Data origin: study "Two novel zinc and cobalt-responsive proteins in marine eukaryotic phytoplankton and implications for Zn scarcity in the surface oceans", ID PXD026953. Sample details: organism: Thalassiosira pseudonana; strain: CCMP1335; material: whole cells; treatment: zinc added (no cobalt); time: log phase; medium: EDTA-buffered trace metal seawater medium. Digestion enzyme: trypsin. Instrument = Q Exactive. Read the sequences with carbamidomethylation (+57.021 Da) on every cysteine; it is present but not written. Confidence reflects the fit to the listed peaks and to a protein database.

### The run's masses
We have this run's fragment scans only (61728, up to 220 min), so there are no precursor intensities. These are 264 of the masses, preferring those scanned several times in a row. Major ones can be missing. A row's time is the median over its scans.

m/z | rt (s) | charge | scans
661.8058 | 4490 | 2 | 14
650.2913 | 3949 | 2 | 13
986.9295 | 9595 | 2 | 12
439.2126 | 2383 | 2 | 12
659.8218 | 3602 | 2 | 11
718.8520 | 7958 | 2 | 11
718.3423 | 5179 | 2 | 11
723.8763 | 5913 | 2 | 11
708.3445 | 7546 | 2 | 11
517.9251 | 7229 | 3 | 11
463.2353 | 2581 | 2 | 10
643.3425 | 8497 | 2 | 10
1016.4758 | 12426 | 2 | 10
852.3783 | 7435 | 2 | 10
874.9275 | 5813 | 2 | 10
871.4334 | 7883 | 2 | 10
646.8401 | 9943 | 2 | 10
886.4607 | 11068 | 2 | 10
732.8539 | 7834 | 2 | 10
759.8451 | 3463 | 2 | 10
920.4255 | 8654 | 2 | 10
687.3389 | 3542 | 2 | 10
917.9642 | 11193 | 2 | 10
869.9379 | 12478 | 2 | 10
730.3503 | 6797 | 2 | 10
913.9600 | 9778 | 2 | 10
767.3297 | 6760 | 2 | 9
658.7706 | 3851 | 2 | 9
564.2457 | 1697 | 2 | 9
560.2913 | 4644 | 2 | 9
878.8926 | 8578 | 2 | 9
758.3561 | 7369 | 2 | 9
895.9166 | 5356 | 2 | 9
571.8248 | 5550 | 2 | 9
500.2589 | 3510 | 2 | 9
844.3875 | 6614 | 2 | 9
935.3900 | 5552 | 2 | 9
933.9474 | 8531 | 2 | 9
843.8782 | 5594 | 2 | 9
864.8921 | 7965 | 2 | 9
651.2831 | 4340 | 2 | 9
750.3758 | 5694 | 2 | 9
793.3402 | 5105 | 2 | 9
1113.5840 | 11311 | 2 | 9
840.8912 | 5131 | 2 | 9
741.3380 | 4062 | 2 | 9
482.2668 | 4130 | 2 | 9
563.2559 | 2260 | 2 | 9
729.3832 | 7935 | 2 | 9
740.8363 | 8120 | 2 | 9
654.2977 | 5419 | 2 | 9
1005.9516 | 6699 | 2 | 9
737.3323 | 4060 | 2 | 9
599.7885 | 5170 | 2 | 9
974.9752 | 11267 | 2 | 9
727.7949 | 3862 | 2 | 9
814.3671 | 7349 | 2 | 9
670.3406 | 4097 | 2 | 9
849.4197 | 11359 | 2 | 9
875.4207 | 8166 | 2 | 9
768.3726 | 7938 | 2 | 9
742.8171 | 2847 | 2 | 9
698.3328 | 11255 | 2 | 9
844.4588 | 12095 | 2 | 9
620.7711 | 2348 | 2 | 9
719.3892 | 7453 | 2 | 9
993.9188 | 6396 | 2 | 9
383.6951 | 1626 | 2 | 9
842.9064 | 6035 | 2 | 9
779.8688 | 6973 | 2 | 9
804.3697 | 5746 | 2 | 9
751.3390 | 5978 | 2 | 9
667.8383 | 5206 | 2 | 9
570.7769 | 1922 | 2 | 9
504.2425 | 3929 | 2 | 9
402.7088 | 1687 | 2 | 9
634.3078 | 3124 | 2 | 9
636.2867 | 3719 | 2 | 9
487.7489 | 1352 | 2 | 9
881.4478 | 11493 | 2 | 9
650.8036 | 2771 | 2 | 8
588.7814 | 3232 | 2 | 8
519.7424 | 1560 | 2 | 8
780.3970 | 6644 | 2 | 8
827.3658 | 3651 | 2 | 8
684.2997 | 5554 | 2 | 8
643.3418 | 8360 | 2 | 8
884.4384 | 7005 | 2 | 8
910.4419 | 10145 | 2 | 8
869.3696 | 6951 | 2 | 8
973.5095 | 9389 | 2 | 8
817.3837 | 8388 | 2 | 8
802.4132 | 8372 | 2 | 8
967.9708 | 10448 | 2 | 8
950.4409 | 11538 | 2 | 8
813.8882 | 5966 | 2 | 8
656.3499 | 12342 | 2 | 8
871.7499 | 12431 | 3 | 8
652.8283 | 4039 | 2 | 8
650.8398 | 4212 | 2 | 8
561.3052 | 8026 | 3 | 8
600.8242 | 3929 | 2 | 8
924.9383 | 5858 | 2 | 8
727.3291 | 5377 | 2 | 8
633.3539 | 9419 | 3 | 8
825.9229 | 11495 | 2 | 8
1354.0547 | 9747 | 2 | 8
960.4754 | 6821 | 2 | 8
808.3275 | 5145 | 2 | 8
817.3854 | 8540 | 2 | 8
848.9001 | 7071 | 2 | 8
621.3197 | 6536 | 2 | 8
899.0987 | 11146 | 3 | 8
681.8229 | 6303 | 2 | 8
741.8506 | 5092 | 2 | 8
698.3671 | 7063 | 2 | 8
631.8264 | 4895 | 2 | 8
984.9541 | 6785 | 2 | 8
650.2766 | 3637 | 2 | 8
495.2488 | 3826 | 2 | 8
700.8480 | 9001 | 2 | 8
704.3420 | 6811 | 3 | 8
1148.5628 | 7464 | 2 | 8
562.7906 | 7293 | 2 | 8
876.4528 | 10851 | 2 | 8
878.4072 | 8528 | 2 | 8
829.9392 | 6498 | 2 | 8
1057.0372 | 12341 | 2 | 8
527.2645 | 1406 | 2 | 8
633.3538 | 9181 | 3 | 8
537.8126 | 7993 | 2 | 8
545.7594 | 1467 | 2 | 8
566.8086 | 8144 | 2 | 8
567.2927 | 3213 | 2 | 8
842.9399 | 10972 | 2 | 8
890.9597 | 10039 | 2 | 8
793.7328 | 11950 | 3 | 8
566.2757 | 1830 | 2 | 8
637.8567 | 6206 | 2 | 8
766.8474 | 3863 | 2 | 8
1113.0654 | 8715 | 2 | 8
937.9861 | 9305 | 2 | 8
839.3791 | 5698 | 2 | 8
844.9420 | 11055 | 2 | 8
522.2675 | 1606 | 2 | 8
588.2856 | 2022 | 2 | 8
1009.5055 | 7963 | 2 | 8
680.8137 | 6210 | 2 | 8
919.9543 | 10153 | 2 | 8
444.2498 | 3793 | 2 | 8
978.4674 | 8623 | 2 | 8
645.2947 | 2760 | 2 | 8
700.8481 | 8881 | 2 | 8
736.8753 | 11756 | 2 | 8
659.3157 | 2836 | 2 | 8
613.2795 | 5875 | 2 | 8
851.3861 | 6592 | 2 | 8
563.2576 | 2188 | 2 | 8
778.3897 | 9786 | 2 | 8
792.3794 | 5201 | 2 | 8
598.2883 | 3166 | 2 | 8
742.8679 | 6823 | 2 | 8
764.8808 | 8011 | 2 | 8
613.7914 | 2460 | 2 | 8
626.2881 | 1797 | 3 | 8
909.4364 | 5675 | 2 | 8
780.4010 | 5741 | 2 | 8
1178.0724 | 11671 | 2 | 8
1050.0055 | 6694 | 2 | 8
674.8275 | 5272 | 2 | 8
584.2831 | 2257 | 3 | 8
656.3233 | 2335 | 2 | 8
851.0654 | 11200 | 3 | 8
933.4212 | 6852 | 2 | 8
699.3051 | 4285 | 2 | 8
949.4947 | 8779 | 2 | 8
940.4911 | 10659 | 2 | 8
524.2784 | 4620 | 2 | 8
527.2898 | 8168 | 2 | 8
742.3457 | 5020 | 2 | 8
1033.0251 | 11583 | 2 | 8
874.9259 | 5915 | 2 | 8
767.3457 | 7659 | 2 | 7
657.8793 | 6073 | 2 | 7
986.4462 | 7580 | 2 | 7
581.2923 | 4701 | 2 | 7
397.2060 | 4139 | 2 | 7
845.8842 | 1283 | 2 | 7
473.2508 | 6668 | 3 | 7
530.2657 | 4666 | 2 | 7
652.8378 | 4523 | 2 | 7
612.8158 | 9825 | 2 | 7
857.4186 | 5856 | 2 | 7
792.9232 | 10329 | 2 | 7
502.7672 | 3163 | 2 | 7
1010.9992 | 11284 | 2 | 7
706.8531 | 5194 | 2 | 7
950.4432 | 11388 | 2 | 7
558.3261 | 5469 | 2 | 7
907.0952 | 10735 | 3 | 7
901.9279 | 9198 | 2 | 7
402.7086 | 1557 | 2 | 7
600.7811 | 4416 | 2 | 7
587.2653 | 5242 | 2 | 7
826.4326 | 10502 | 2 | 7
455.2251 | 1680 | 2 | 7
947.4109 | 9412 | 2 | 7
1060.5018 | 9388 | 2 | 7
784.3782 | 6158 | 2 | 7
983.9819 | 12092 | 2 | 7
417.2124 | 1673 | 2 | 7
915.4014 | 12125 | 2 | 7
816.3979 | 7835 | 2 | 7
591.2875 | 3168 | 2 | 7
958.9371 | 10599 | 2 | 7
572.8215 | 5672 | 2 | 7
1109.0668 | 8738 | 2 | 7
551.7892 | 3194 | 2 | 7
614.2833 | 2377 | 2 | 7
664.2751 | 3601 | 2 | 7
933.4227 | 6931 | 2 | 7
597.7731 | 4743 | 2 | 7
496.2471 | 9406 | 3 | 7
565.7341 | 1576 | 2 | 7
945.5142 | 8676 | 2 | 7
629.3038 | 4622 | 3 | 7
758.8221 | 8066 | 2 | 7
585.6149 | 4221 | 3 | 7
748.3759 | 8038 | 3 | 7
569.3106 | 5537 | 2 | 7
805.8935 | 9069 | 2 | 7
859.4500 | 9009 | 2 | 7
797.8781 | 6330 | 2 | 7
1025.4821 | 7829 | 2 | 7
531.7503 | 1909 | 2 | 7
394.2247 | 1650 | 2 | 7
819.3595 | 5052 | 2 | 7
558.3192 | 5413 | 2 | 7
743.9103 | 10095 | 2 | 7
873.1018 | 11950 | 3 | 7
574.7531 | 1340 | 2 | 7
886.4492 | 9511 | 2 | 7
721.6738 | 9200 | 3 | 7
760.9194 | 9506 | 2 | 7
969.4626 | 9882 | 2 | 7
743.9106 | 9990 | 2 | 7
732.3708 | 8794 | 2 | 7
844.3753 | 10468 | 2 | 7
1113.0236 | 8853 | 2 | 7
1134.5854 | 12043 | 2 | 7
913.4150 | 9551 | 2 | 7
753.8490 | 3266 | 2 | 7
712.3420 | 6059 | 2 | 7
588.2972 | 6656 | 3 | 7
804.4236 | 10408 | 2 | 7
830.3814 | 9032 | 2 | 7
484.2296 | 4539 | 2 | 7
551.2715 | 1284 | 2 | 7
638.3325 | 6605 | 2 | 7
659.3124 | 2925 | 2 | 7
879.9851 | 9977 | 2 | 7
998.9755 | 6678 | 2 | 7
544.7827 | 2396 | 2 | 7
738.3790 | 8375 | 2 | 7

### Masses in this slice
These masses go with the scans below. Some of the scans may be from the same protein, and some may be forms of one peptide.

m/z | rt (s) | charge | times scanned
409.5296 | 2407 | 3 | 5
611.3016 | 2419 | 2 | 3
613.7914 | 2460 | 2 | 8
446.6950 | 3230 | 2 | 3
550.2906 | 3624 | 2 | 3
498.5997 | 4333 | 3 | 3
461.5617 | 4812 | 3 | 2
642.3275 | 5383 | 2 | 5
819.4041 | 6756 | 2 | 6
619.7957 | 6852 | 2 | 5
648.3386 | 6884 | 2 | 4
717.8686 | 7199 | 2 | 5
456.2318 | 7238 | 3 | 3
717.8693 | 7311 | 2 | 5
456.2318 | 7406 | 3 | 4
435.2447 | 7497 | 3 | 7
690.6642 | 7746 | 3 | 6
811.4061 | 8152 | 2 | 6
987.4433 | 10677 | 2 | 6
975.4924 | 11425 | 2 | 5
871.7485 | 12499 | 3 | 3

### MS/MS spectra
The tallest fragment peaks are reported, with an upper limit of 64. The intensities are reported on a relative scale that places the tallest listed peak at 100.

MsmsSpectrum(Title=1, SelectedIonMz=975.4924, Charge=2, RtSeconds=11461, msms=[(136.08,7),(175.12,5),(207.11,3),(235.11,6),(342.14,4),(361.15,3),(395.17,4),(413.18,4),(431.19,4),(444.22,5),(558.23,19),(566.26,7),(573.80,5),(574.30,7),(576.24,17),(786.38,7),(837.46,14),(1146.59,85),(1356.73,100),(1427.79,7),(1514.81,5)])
Possible sequences:
* YAGSGSAPLPPDLLSWYR 0.90
Annotation: imm. Y (136.08) | y1 (175.12) | a2 (207.11) | b2 (235.11) | b4-H2O (361.15) | y9²⁺ (573.80) | y9²⁺ iso1 (574.30) | b7-H2O (576.24) | b9-H2O (786.38) | y6 (837.46) | y9 (1146.59) | y11 (1356.73) | y12 (1427.79) | y13 (1514.81)

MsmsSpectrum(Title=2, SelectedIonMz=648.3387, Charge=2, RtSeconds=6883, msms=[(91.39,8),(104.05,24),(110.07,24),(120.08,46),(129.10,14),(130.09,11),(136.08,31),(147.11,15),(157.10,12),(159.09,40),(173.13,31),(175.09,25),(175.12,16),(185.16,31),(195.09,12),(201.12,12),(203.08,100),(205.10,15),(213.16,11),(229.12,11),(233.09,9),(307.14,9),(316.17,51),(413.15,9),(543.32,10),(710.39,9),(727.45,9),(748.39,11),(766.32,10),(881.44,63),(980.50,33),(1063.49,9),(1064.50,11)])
Possible sequences:
* MALVGDAAGYVTK 0.90
Annotation: imm. M (104.05) | y1-H2O (129.10) | y1-NH3 (130.09) | imm. Y (136.08) | y1 (147.11) | int. VG (157.10) | int. VT-CO (173.13) | a2 (175.09) | int. LV-CO (185.16) | int. VT (201.12) | b2 (203.08) | int. LV (213.16) | b3 (316.17) | y9 (881.44) | y10 (980.50)

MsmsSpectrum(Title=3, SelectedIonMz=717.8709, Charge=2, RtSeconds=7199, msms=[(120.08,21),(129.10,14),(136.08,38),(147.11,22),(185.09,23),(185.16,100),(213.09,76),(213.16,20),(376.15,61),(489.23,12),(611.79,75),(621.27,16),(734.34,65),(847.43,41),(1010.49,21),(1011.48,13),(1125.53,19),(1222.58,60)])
Possible sequences:
* VIPDYILDQCAK 0.99
Annotation: y1-H2O (129.10) | imm. Y (136.08) | y1 (147.11) | int. PD-CO (185.09) | a2 (185.16) | int. PD (213.09) | b2 (213.16) | int. PDY (376.15) | y10²⁺ (611.79) | y5 (621.27) | y6 (734.34) | y7 (847.43) | y8 (1010.49) | y9 (1125.53) | y10 (1222.58)

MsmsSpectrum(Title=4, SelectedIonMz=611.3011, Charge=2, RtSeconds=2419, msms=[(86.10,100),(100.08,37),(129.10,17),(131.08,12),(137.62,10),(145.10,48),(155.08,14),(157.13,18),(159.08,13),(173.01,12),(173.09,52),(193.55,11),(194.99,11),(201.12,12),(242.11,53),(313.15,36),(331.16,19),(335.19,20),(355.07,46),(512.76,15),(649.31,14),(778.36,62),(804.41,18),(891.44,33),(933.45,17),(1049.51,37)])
Possible sequences:
* ATSAIENAETSK 0.90
Annotation: imm. L/I (86.10) | y1-H2O (129.10) | int. SA-CO (131.08) | a2 (145.10) | b2-H2O (155.08) | int. SA (159.08) | b2 (173.09) | b3-H2O (242.11) | b4-H2O (313.15) | b4 (331.16) | y3 (335.19) | y6 (649.31) | y7 (778.36) | y8 (891.44) | y10 (1049.51)

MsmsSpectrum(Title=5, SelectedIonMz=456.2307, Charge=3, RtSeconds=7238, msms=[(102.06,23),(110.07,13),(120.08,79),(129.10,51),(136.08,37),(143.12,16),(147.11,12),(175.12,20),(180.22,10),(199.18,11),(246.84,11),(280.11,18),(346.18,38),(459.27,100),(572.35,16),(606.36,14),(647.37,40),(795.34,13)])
Possible sequences:
* KYEMNELLNGR 0.90
Annotation: imm. E (102.06) | imm. Y (136.08) | y1 (175.12) | y3 (346.18) | y4 (459.27) | y5 (572.35) | b6 (795.34)

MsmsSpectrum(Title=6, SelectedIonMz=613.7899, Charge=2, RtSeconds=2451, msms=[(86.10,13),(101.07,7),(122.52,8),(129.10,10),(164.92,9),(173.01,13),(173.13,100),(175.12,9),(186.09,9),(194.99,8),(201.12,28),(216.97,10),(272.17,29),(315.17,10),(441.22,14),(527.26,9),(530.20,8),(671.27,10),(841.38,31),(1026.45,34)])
Possible sequences:
* TVNAGLDDHER 0.99
Annotation: imm. L/I (86.10) | a2 (173.13) | y1 (175.12) | int. NA (186.09) | b2 (201.12) | b3 (315.17) | y3 (441.22) | y5 (671.27) | y7 (841.38) | y9 (1026.45)

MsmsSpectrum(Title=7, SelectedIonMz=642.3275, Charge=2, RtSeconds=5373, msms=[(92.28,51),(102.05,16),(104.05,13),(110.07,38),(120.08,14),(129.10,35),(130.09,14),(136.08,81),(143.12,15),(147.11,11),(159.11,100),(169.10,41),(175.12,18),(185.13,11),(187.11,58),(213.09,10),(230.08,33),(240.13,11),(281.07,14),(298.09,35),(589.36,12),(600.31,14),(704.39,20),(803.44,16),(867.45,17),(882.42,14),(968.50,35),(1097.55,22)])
Possible sequences:
* SVETYDVTTIR 0.99
Annotation: imm. E (102.05) | imm. Y (136.08) | a2 (159.11) | b2-H2O (169.10) | y1 (175.12) | b2 (187.11) | y5 (589.36) | y6 (704.39) | y7 (867.45) | y8 (968.50) | y9 (1097.55)

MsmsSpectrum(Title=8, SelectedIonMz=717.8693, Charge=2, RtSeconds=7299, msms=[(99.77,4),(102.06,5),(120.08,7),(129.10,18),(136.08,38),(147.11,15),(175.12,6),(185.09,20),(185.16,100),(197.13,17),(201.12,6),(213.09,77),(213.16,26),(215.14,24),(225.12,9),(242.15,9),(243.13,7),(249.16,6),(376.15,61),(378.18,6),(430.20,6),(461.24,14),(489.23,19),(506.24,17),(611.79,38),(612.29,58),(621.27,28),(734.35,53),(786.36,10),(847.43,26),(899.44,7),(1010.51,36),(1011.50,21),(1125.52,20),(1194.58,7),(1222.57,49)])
The same precursor as scan 3, but 2 min later. Shared peaks include that scan's y1, y5, y6, y7, y8, y9, y10 and y10²⁺.
Possible sequences:
* VIPDYILDQCAK 0.99
Annotation: y1-H2O (129.10) | imm. Y (136.08) | y1 (147.11) | int. PD-CO (185.09) | a2 (185.16) | y2-NH3 (201.12) | int. PD (213.09) | b2 (213.16) | int. PDY (376.15) | y3 (378.18) | y4 (506.24) | y10²⁺ (611.79) | y10²⁺ iso1 (612.29) | y5 (621.27) | y6 (734.35) | y7 (847.43) | y8 (1010.51) | y9 (1125.52) | y10 (1222.57)

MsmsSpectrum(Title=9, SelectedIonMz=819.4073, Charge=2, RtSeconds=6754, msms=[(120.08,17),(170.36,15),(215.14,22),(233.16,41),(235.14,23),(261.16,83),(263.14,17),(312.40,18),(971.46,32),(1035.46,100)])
Possible sequences:
* IFLTQPM(ox)GGDAMNVK 0.30
* IFLTQPMGGDAM(ox)NVK 0.30
Annotation, assuming the first: imm. F (120.08) | int. LT (215.14) | a2 (233.16) | b2 (261.16) | y10-CH4SO (971.46) | y10 (1035.46)

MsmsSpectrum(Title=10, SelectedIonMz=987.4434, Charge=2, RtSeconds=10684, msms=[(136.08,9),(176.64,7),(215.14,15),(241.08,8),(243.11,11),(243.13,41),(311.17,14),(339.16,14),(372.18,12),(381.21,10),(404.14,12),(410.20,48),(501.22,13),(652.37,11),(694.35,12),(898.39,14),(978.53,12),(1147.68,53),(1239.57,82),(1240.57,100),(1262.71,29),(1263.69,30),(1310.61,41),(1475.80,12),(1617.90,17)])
Possible sequences:
* IEEEYAPMLDEWYASK 0.90
Annotation: imm. Y (136.08) | a2 (215.14) | b2 (243.13) | b3 (372.18) | b4 (501.22) | y7 (898.39) | y10 (1239.57) | y10 iso1 (1240.57) | y11 (1310.61)

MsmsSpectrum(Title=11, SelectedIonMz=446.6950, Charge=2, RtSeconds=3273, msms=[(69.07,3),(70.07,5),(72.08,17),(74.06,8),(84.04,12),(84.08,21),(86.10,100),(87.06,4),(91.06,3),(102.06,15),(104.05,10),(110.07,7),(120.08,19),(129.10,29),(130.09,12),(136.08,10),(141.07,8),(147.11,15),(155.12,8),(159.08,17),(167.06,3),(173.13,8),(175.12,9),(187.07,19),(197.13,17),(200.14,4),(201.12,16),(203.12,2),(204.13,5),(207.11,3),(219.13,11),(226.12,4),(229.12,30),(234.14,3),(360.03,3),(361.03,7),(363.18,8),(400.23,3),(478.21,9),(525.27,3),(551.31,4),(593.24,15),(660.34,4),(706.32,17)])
Possible sequences:
* GELDDMGR 0.99
Annotation: imm. E-H2O (84.04) | imm. L/I (86.10) | imm. E (102.06) | imm. M (104.05) | a2 (159.08) | y1 (175.12) | b2 (187.07) | y3 (363.18) | y4 (478.21) | y5 (593.24) | y6 (706.32)

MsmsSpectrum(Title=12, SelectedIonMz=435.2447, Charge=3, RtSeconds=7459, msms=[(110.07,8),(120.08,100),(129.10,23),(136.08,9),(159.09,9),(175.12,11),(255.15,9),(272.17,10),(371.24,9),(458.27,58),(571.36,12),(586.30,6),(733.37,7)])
Possible sequences:
* CKPTVFLSVPR 0.98
Annotation: imm. F (120.08) | y1 (175.12) | y2-NH3 (255.15) | y2 (272.17) | y3 (371.24) | y4 (458.27) | y5 (571.36) | b5 (586.30) | b6 (733.37)

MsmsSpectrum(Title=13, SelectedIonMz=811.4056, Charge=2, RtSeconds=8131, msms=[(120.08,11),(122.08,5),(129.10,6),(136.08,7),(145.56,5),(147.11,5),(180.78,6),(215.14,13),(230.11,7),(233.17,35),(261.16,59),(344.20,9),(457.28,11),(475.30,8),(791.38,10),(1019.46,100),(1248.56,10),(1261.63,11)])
Possible sequences:
* IFLTQPMGGDAMNVK 0.90
Annotation: imm. F (120.08) | y1-H2O (129.10) | y1 (147.11) | int. LT (215.14) | int. TQ (230.11) | a2 (233.17) | b2 (261.16) | b4-H2O (457.28) | b4 (475.30) | y8 (791.38) | y10 (1019.46) | y12 (1248.56)

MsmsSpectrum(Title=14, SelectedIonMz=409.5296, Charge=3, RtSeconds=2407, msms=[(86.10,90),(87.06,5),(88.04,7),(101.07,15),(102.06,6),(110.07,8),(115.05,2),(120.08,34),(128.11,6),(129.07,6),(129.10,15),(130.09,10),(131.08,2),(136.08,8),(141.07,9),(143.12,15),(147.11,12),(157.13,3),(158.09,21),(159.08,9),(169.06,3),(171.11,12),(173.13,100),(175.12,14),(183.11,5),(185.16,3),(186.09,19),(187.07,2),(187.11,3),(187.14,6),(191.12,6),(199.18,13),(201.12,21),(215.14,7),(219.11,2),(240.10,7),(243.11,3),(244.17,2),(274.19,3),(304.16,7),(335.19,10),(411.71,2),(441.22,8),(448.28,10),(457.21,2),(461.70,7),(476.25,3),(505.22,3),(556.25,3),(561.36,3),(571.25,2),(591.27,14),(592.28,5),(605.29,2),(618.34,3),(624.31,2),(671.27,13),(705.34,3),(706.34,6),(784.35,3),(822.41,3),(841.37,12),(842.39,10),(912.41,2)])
Same neutral mass as scan 6, in a different charge state. Shared peaks include scan 6's b2, y1, y3, y5 and y7.
Possible sequences:
* TVNAGLDDHER 0.99
Annotation: imm. L/I (86.10) | imm. N (87.06) | imm. D (88.04) | int. AG-CO (101.07) | imm. E (102.06) | imm. H (110.07) | int. AG (129.07) | int. GL-CO (143.12) | y1-NH3 (158.09) | int. GL (171.11) | a2 (173.13) | y1 (175.12) | b2-H2O (183.11) | int. NA (186.09) | b2 (201.12) | int. NAG (243.11) | y2 (304.16) | y3 (441.22) | y9-NH3²⁺ (505.22) | y4 (556.25) | y5 (671.27) | y6 (784.35) | y7 (841.37) | y8 (912.41)

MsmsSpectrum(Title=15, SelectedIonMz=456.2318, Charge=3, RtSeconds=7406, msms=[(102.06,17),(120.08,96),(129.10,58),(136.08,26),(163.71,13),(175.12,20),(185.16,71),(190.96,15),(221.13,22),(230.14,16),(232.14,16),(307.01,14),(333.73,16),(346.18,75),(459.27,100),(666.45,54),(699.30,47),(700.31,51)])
The same precursor as scan 5, but 3 min later. Shared peaks include that scan's y1, y3 and y4.
Possible sequences:
* KYEMNELLNGR 0.90
Annotation: imm. E (102.06) | imm. Y (136.08) | y1 (175.12) | y4²⁺ (230.14) | y2 (232.14) | y3 (346.18) | y4 (459.27)

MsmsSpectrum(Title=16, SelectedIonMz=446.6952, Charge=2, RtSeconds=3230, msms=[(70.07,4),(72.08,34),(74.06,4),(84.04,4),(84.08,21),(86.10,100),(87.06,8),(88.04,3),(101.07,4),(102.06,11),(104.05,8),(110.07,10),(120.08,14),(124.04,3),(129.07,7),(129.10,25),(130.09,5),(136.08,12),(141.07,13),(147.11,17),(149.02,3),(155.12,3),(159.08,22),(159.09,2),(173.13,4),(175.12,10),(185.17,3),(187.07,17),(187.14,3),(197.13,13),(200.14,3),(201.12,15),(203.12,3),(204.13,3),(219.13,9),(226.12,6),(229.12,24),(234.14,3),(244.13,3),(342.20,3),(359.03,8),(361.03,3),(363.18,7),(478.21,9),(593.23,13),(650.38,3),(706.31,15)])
Same precursor as scan 11. Recurring here: that scan's b2, y1, y3, y4, y5 and y6.
Possible sequences:
* GELDDMGR 0.99
Annotation: imm. E-H2O (84.04) | imm. L/I (86.10) | imm. D (88.04) | imm. E (102.06) | imm. M (104.05) | a2 (159.08) | y1 (175.12) | b2 (187.07) | y3 (363.18) | y4 (478.21) | y5 (593.23) | y6 (706.31)

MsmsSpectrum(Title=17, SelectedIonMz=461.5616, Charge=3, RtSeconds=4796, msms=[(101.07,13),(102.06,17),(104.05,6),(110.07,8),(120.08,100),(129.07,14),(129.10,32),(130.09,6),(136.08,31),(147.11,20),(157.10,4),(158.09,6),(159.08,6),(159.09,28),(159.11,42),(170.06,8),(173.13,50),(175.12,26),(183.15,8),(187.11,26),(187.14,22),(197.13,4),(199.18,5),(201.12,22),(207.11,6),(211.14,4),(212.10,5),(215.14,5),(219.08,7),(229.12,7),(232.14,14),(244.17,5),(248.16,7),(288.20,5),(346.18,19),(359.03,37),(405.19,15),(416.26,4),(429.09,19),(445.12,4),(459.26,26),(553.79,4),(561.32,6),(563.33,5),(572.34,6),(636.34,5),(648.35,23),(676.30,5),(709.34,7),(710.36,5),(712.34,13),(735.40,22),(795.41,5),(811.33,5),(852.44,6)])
Compared with scan 15, the neutral mass is about 15.99 Da heavier. Shared peaks include that scan's y1, y2, y3 and y4.
Possible sequences:
* KYEM(ox)NELLNGR 0.99
Annotation: imm. E (102.06) | imm. M (104.05) | imm. Y (136.08) | y1-NH3 (158.09) | y1 (175.12) | y2 (232.14) | y3 (346.18) | y4 (459.26) | y5 (572.34) | b6 (811.33)

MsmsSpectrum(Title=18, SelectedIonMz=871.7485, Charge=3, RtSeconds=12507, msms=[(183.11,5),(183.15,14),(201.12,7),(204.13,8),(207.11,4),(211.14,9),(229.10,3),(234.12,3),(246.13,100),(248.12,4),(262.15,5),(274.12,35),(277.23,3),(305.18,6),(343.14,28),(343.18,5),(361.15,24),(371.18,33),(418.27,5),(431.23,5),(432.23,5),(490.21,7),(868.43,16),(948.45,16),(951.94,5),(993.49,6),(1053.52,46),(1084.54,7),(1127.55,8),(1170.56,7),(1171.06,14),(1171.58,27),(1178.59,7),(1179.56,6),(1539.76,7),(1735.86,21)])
Possible sequences:
* CISFPLCPVGLDYDKWEDLTGK 0.90
Annotation: int. PL-CO (183.15) | y4-NH3²⁺ (201.12) | y2 (204.13) | int. PL (211.14) | a2 (246.13) | b2 (274.12) | y3 (305.18) | b3-H2O (343.14) | b3 (361.15) | int. PLC (371.18) | y4 (418.27) | b4-H2O (490.21) | y15²⁺ (868.43) | y16²⁺ (948.45) | y18²⁺ (1053.52) | y20²⁺ (1170.56) | y20²⁺ iso1 (1171.06) | y15 (1735.86)

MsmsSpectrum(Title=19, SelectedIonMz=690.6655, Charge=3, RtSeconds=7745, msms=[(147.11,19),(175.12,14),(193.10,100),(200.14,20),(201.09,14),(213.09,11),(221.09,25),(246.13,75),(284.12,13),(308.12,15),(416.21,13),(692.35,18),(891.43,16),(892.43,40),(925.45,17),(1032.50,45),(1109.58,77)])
Possible sequences:
* GYSIAKPDAEFSNPVESMK 0.90
Annotation: y1 (147.11) | a2 (193.10) | int. AK (200.14) | int. AE (201.09) | int. PD (213.09) | b2 (221.09) | int. PDA (284.12) | b3 (308.12) | y8 (891.43) | y17²⁺ (925.45) | b10 (1032.50)

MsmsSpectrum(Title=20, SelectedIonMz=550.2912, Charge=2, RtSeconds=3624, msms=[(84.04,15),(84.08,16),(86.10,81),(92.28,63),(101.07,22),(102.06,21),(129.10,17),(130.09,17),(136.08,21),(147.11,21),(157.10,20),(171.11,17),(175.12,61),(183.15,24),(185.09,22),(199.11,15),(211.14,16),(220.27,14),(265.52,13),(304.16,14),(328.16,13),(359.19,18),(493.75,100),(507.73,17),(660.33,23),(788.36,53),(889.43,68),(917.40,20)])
Possible sequences:
* LPTQNEIER 0.98
Annotation: imm. E-H2O (84.04) | imm. L/I (86.10) | imm. Q (101.07) | imm. E (102.06) | int. PT-CO (171.11) | y1 (175.12) | a2 (183.15) | int. PT (199.11) | b2 (211.14) | y2 (304.16) | y8²⁺ (493.75) | y5 (660.33) | y7 (889.43)

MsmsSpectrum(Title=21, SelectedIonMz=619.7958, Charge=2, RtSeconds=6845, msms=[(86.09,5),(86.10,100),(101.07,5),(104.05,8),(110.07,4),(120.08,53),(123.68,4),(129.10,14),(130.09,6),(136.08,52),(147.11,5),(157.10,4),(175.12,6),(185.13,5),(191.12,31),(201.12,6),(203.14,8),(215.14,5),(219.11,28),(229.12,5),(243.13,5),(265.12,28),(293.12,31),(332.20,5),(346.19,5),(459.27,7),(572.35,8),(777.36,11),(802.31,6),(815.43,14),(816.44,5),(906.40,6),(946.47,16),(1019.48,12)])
Relative to scan 5, this peptide measures about 128.09 Da lighter. Shared peaks include that scan's y1, y3, y4 and y5.
Possible sequences:
* YEMNELLNGR 0.99
Annotation: imm. L/I (86.10) | imm. M (104.05) | imm. Y (136.08) | y1 (175.12) | int. EL-CO (215.14) | int. EL (243.13) | a2 (265.12) | b2 (293.12) | y3 (346.19) | y4 (459.27) | y5 (572.35) | y7 (815.43) | y8 (946.47)

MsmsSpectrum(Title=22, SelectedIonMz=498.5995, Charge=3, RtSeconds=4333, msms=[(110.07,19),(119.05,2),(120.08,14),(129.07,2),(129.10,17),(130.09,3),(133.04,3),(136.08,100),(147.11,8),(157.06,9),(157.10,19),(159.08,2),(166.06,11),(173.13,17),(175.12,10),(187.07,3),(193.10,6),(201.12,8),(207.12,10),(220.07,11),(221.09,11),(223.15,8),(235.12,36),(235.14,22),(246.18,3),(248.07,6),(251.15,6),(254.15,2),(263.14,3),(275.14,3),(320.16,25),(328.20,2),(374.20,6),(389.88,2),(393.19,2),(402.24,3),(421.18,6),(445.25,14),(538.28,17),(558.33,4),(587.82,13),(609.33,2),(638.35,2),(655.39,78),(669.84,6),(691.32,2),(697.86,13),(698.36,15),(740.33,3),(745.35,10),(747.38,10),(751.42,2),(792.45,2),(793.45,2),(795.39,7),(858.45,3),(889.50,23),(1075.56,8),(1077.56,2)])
Possible sequences:
* VGYVGEPHPGVVQR 0.99
Annotation: imm. H (110.07) | a2 (129.10) | imm. Y (136.08) | b2 (157.10) | int. GE-CO (159.08) | y1 (175.12) | int. GE (187.07) | int. GY-CO (193.10) | int. PH-CO (207.12) | int. GY (221.09) | int. PH (235.12) | int. YV-CO (235.14) | int. YV (263.14) | b3 (320.16) | y6²⁺ (328.20) | y3 (402.24) | int. GEPH (421.18) | y8²⁺ (445.25) | y10²⁺ (538.28) | y5 (558.33) | y11²⁺ (587.82) | y6 (655.39) | y13²⁺ (697.86) | y13²⁺ iso1 (698.36) | y7 (792.45) | y8 (889.50) | y10 (1075.56)

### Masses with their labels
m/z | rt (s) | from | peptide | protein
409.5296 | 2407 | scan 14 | TVNAGLDDHER | AMP-dependent synthetase/ligase domain-containing protein (B8CDL6)
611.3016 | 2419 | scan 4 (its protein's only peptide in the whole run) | ATSAIENAETSK | atpE (rests on one peptide)
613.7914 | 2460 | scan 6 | TVNAGLDDHER | AMP-dependent synthetase/ligase domain-containing protein (B8CDL6)
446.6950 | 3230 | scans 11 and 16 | GELDDMGR | AMP-dependent synthetase/ligase domain-containing protein (B8CDL6)
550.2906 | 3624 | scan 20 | LPTQNEIER | Geranylgeranyl diphosphate reductase, chloroplastic (B8CDB3)
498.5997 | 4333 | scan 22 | VGYVGEPHPGVVQR | AMP-dependent synthetase/ligase domain-containing protein (B8CDL6)
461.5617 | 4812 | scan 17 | KYEM(ox)NELLNGR | Chlorophyll a-b binding protein, chloroplastic (B8LE60)
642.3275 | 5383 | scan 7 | SVETYDVTTIR | ANS1
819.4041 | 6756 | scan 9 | IFLTQPM(ox)GGDAMNVK (only a guess) | AMP-dependent synthetase/ligase domain-containing protein (B8CDL6), if the peptide is right
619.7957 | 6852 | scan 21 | YEMNELLNGR | Chlorophyll a-b binding protein, chloroplastic (B8LE60)
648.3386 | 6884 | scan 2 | MALVGDAAGYVTK | Geranylgeranyl diphosphate reductase, chloroplastic (B8CDB3)
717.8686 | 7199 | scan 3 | VIPDYILDQCAK | AMP-dependent synthetase/ligase domain-containing protein (B8CDL6)
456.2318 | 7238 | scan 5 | KYEMNELLNGR | Chlorophyll a-b binding protein, chloroplastic (B8LE60)
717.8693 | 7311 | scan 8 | VIPDYILDQCAK | AMP-dependent synthetase/ligase domain-containing protein (B8CDL6)
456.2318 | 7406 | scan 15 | KYEMNELLNGR | Chlorophyll a-b binding protein, chloroplastic (B8LE60)
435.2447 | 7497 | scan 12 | CKPTVFLSVPR | AMP-dependent synthetase/ligase domain-containing protein (B8CDL6)
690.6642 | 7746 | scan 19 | GYSIAKPDAEFSNPVESMK | Geranylgeranyl diphosphate reductase, chloroplastic (B8CDB3)
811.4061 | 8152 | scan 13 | IFLTQPMGGDAMNVK | AMP-dependent synthetase/ligase domain-containing protein (B8CDL6)
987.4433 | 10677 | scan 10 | IEEEYAPMLDEWYASK | AMP-dependent synthetase/ligase domain-containing protein (B8CDL6)
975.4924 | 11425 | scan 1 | YAGSGSAPLPPDLLSWYR | AMP-dependent synthetase/ligase domain-containing protein (B8CDL6)
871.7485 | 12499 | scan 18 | CISFPLCPVGLDYDKWEDLTGK | AMP-dependent synthetase/ligase domain-containing protein (B8CDL6)

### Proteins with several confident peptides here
- Scans 1, 3, 6, 8, 10, 11, 12, 13, 14, 16, 18 and 22: 9 peptides of AMP-dependent synthetase/ligase domain-containing protein (THAPSDRAFT_25042, B8CDL6, Thalassiosira pseudonana). These scans cover residues 13-24, 29-43, 143-164, 263-273, 319-336, 365-378, 419-426, 505-515 and 544-559 of its 567 residues. Scan 9 may belong here too.
- Scans 2, 19 and 20: 3 peptides of Geranylgeranyl diphosphate reductase, chloroplastic (THAPSDRAFT_10234, B8CDB3, Thalassiosira pseudonana). These scans cover residues 278-290, 320-328 and 406-424 of its 426 residues.
- Scans 5, 15, 17 and 21: 2 peptides of Chlorophyll a-b binding protein, chloroplastic (THAPSDRAFT_bd1160, B8LE60, Thalassiosira pseudonana). These scans cover residues 98-108 of its 131 residues.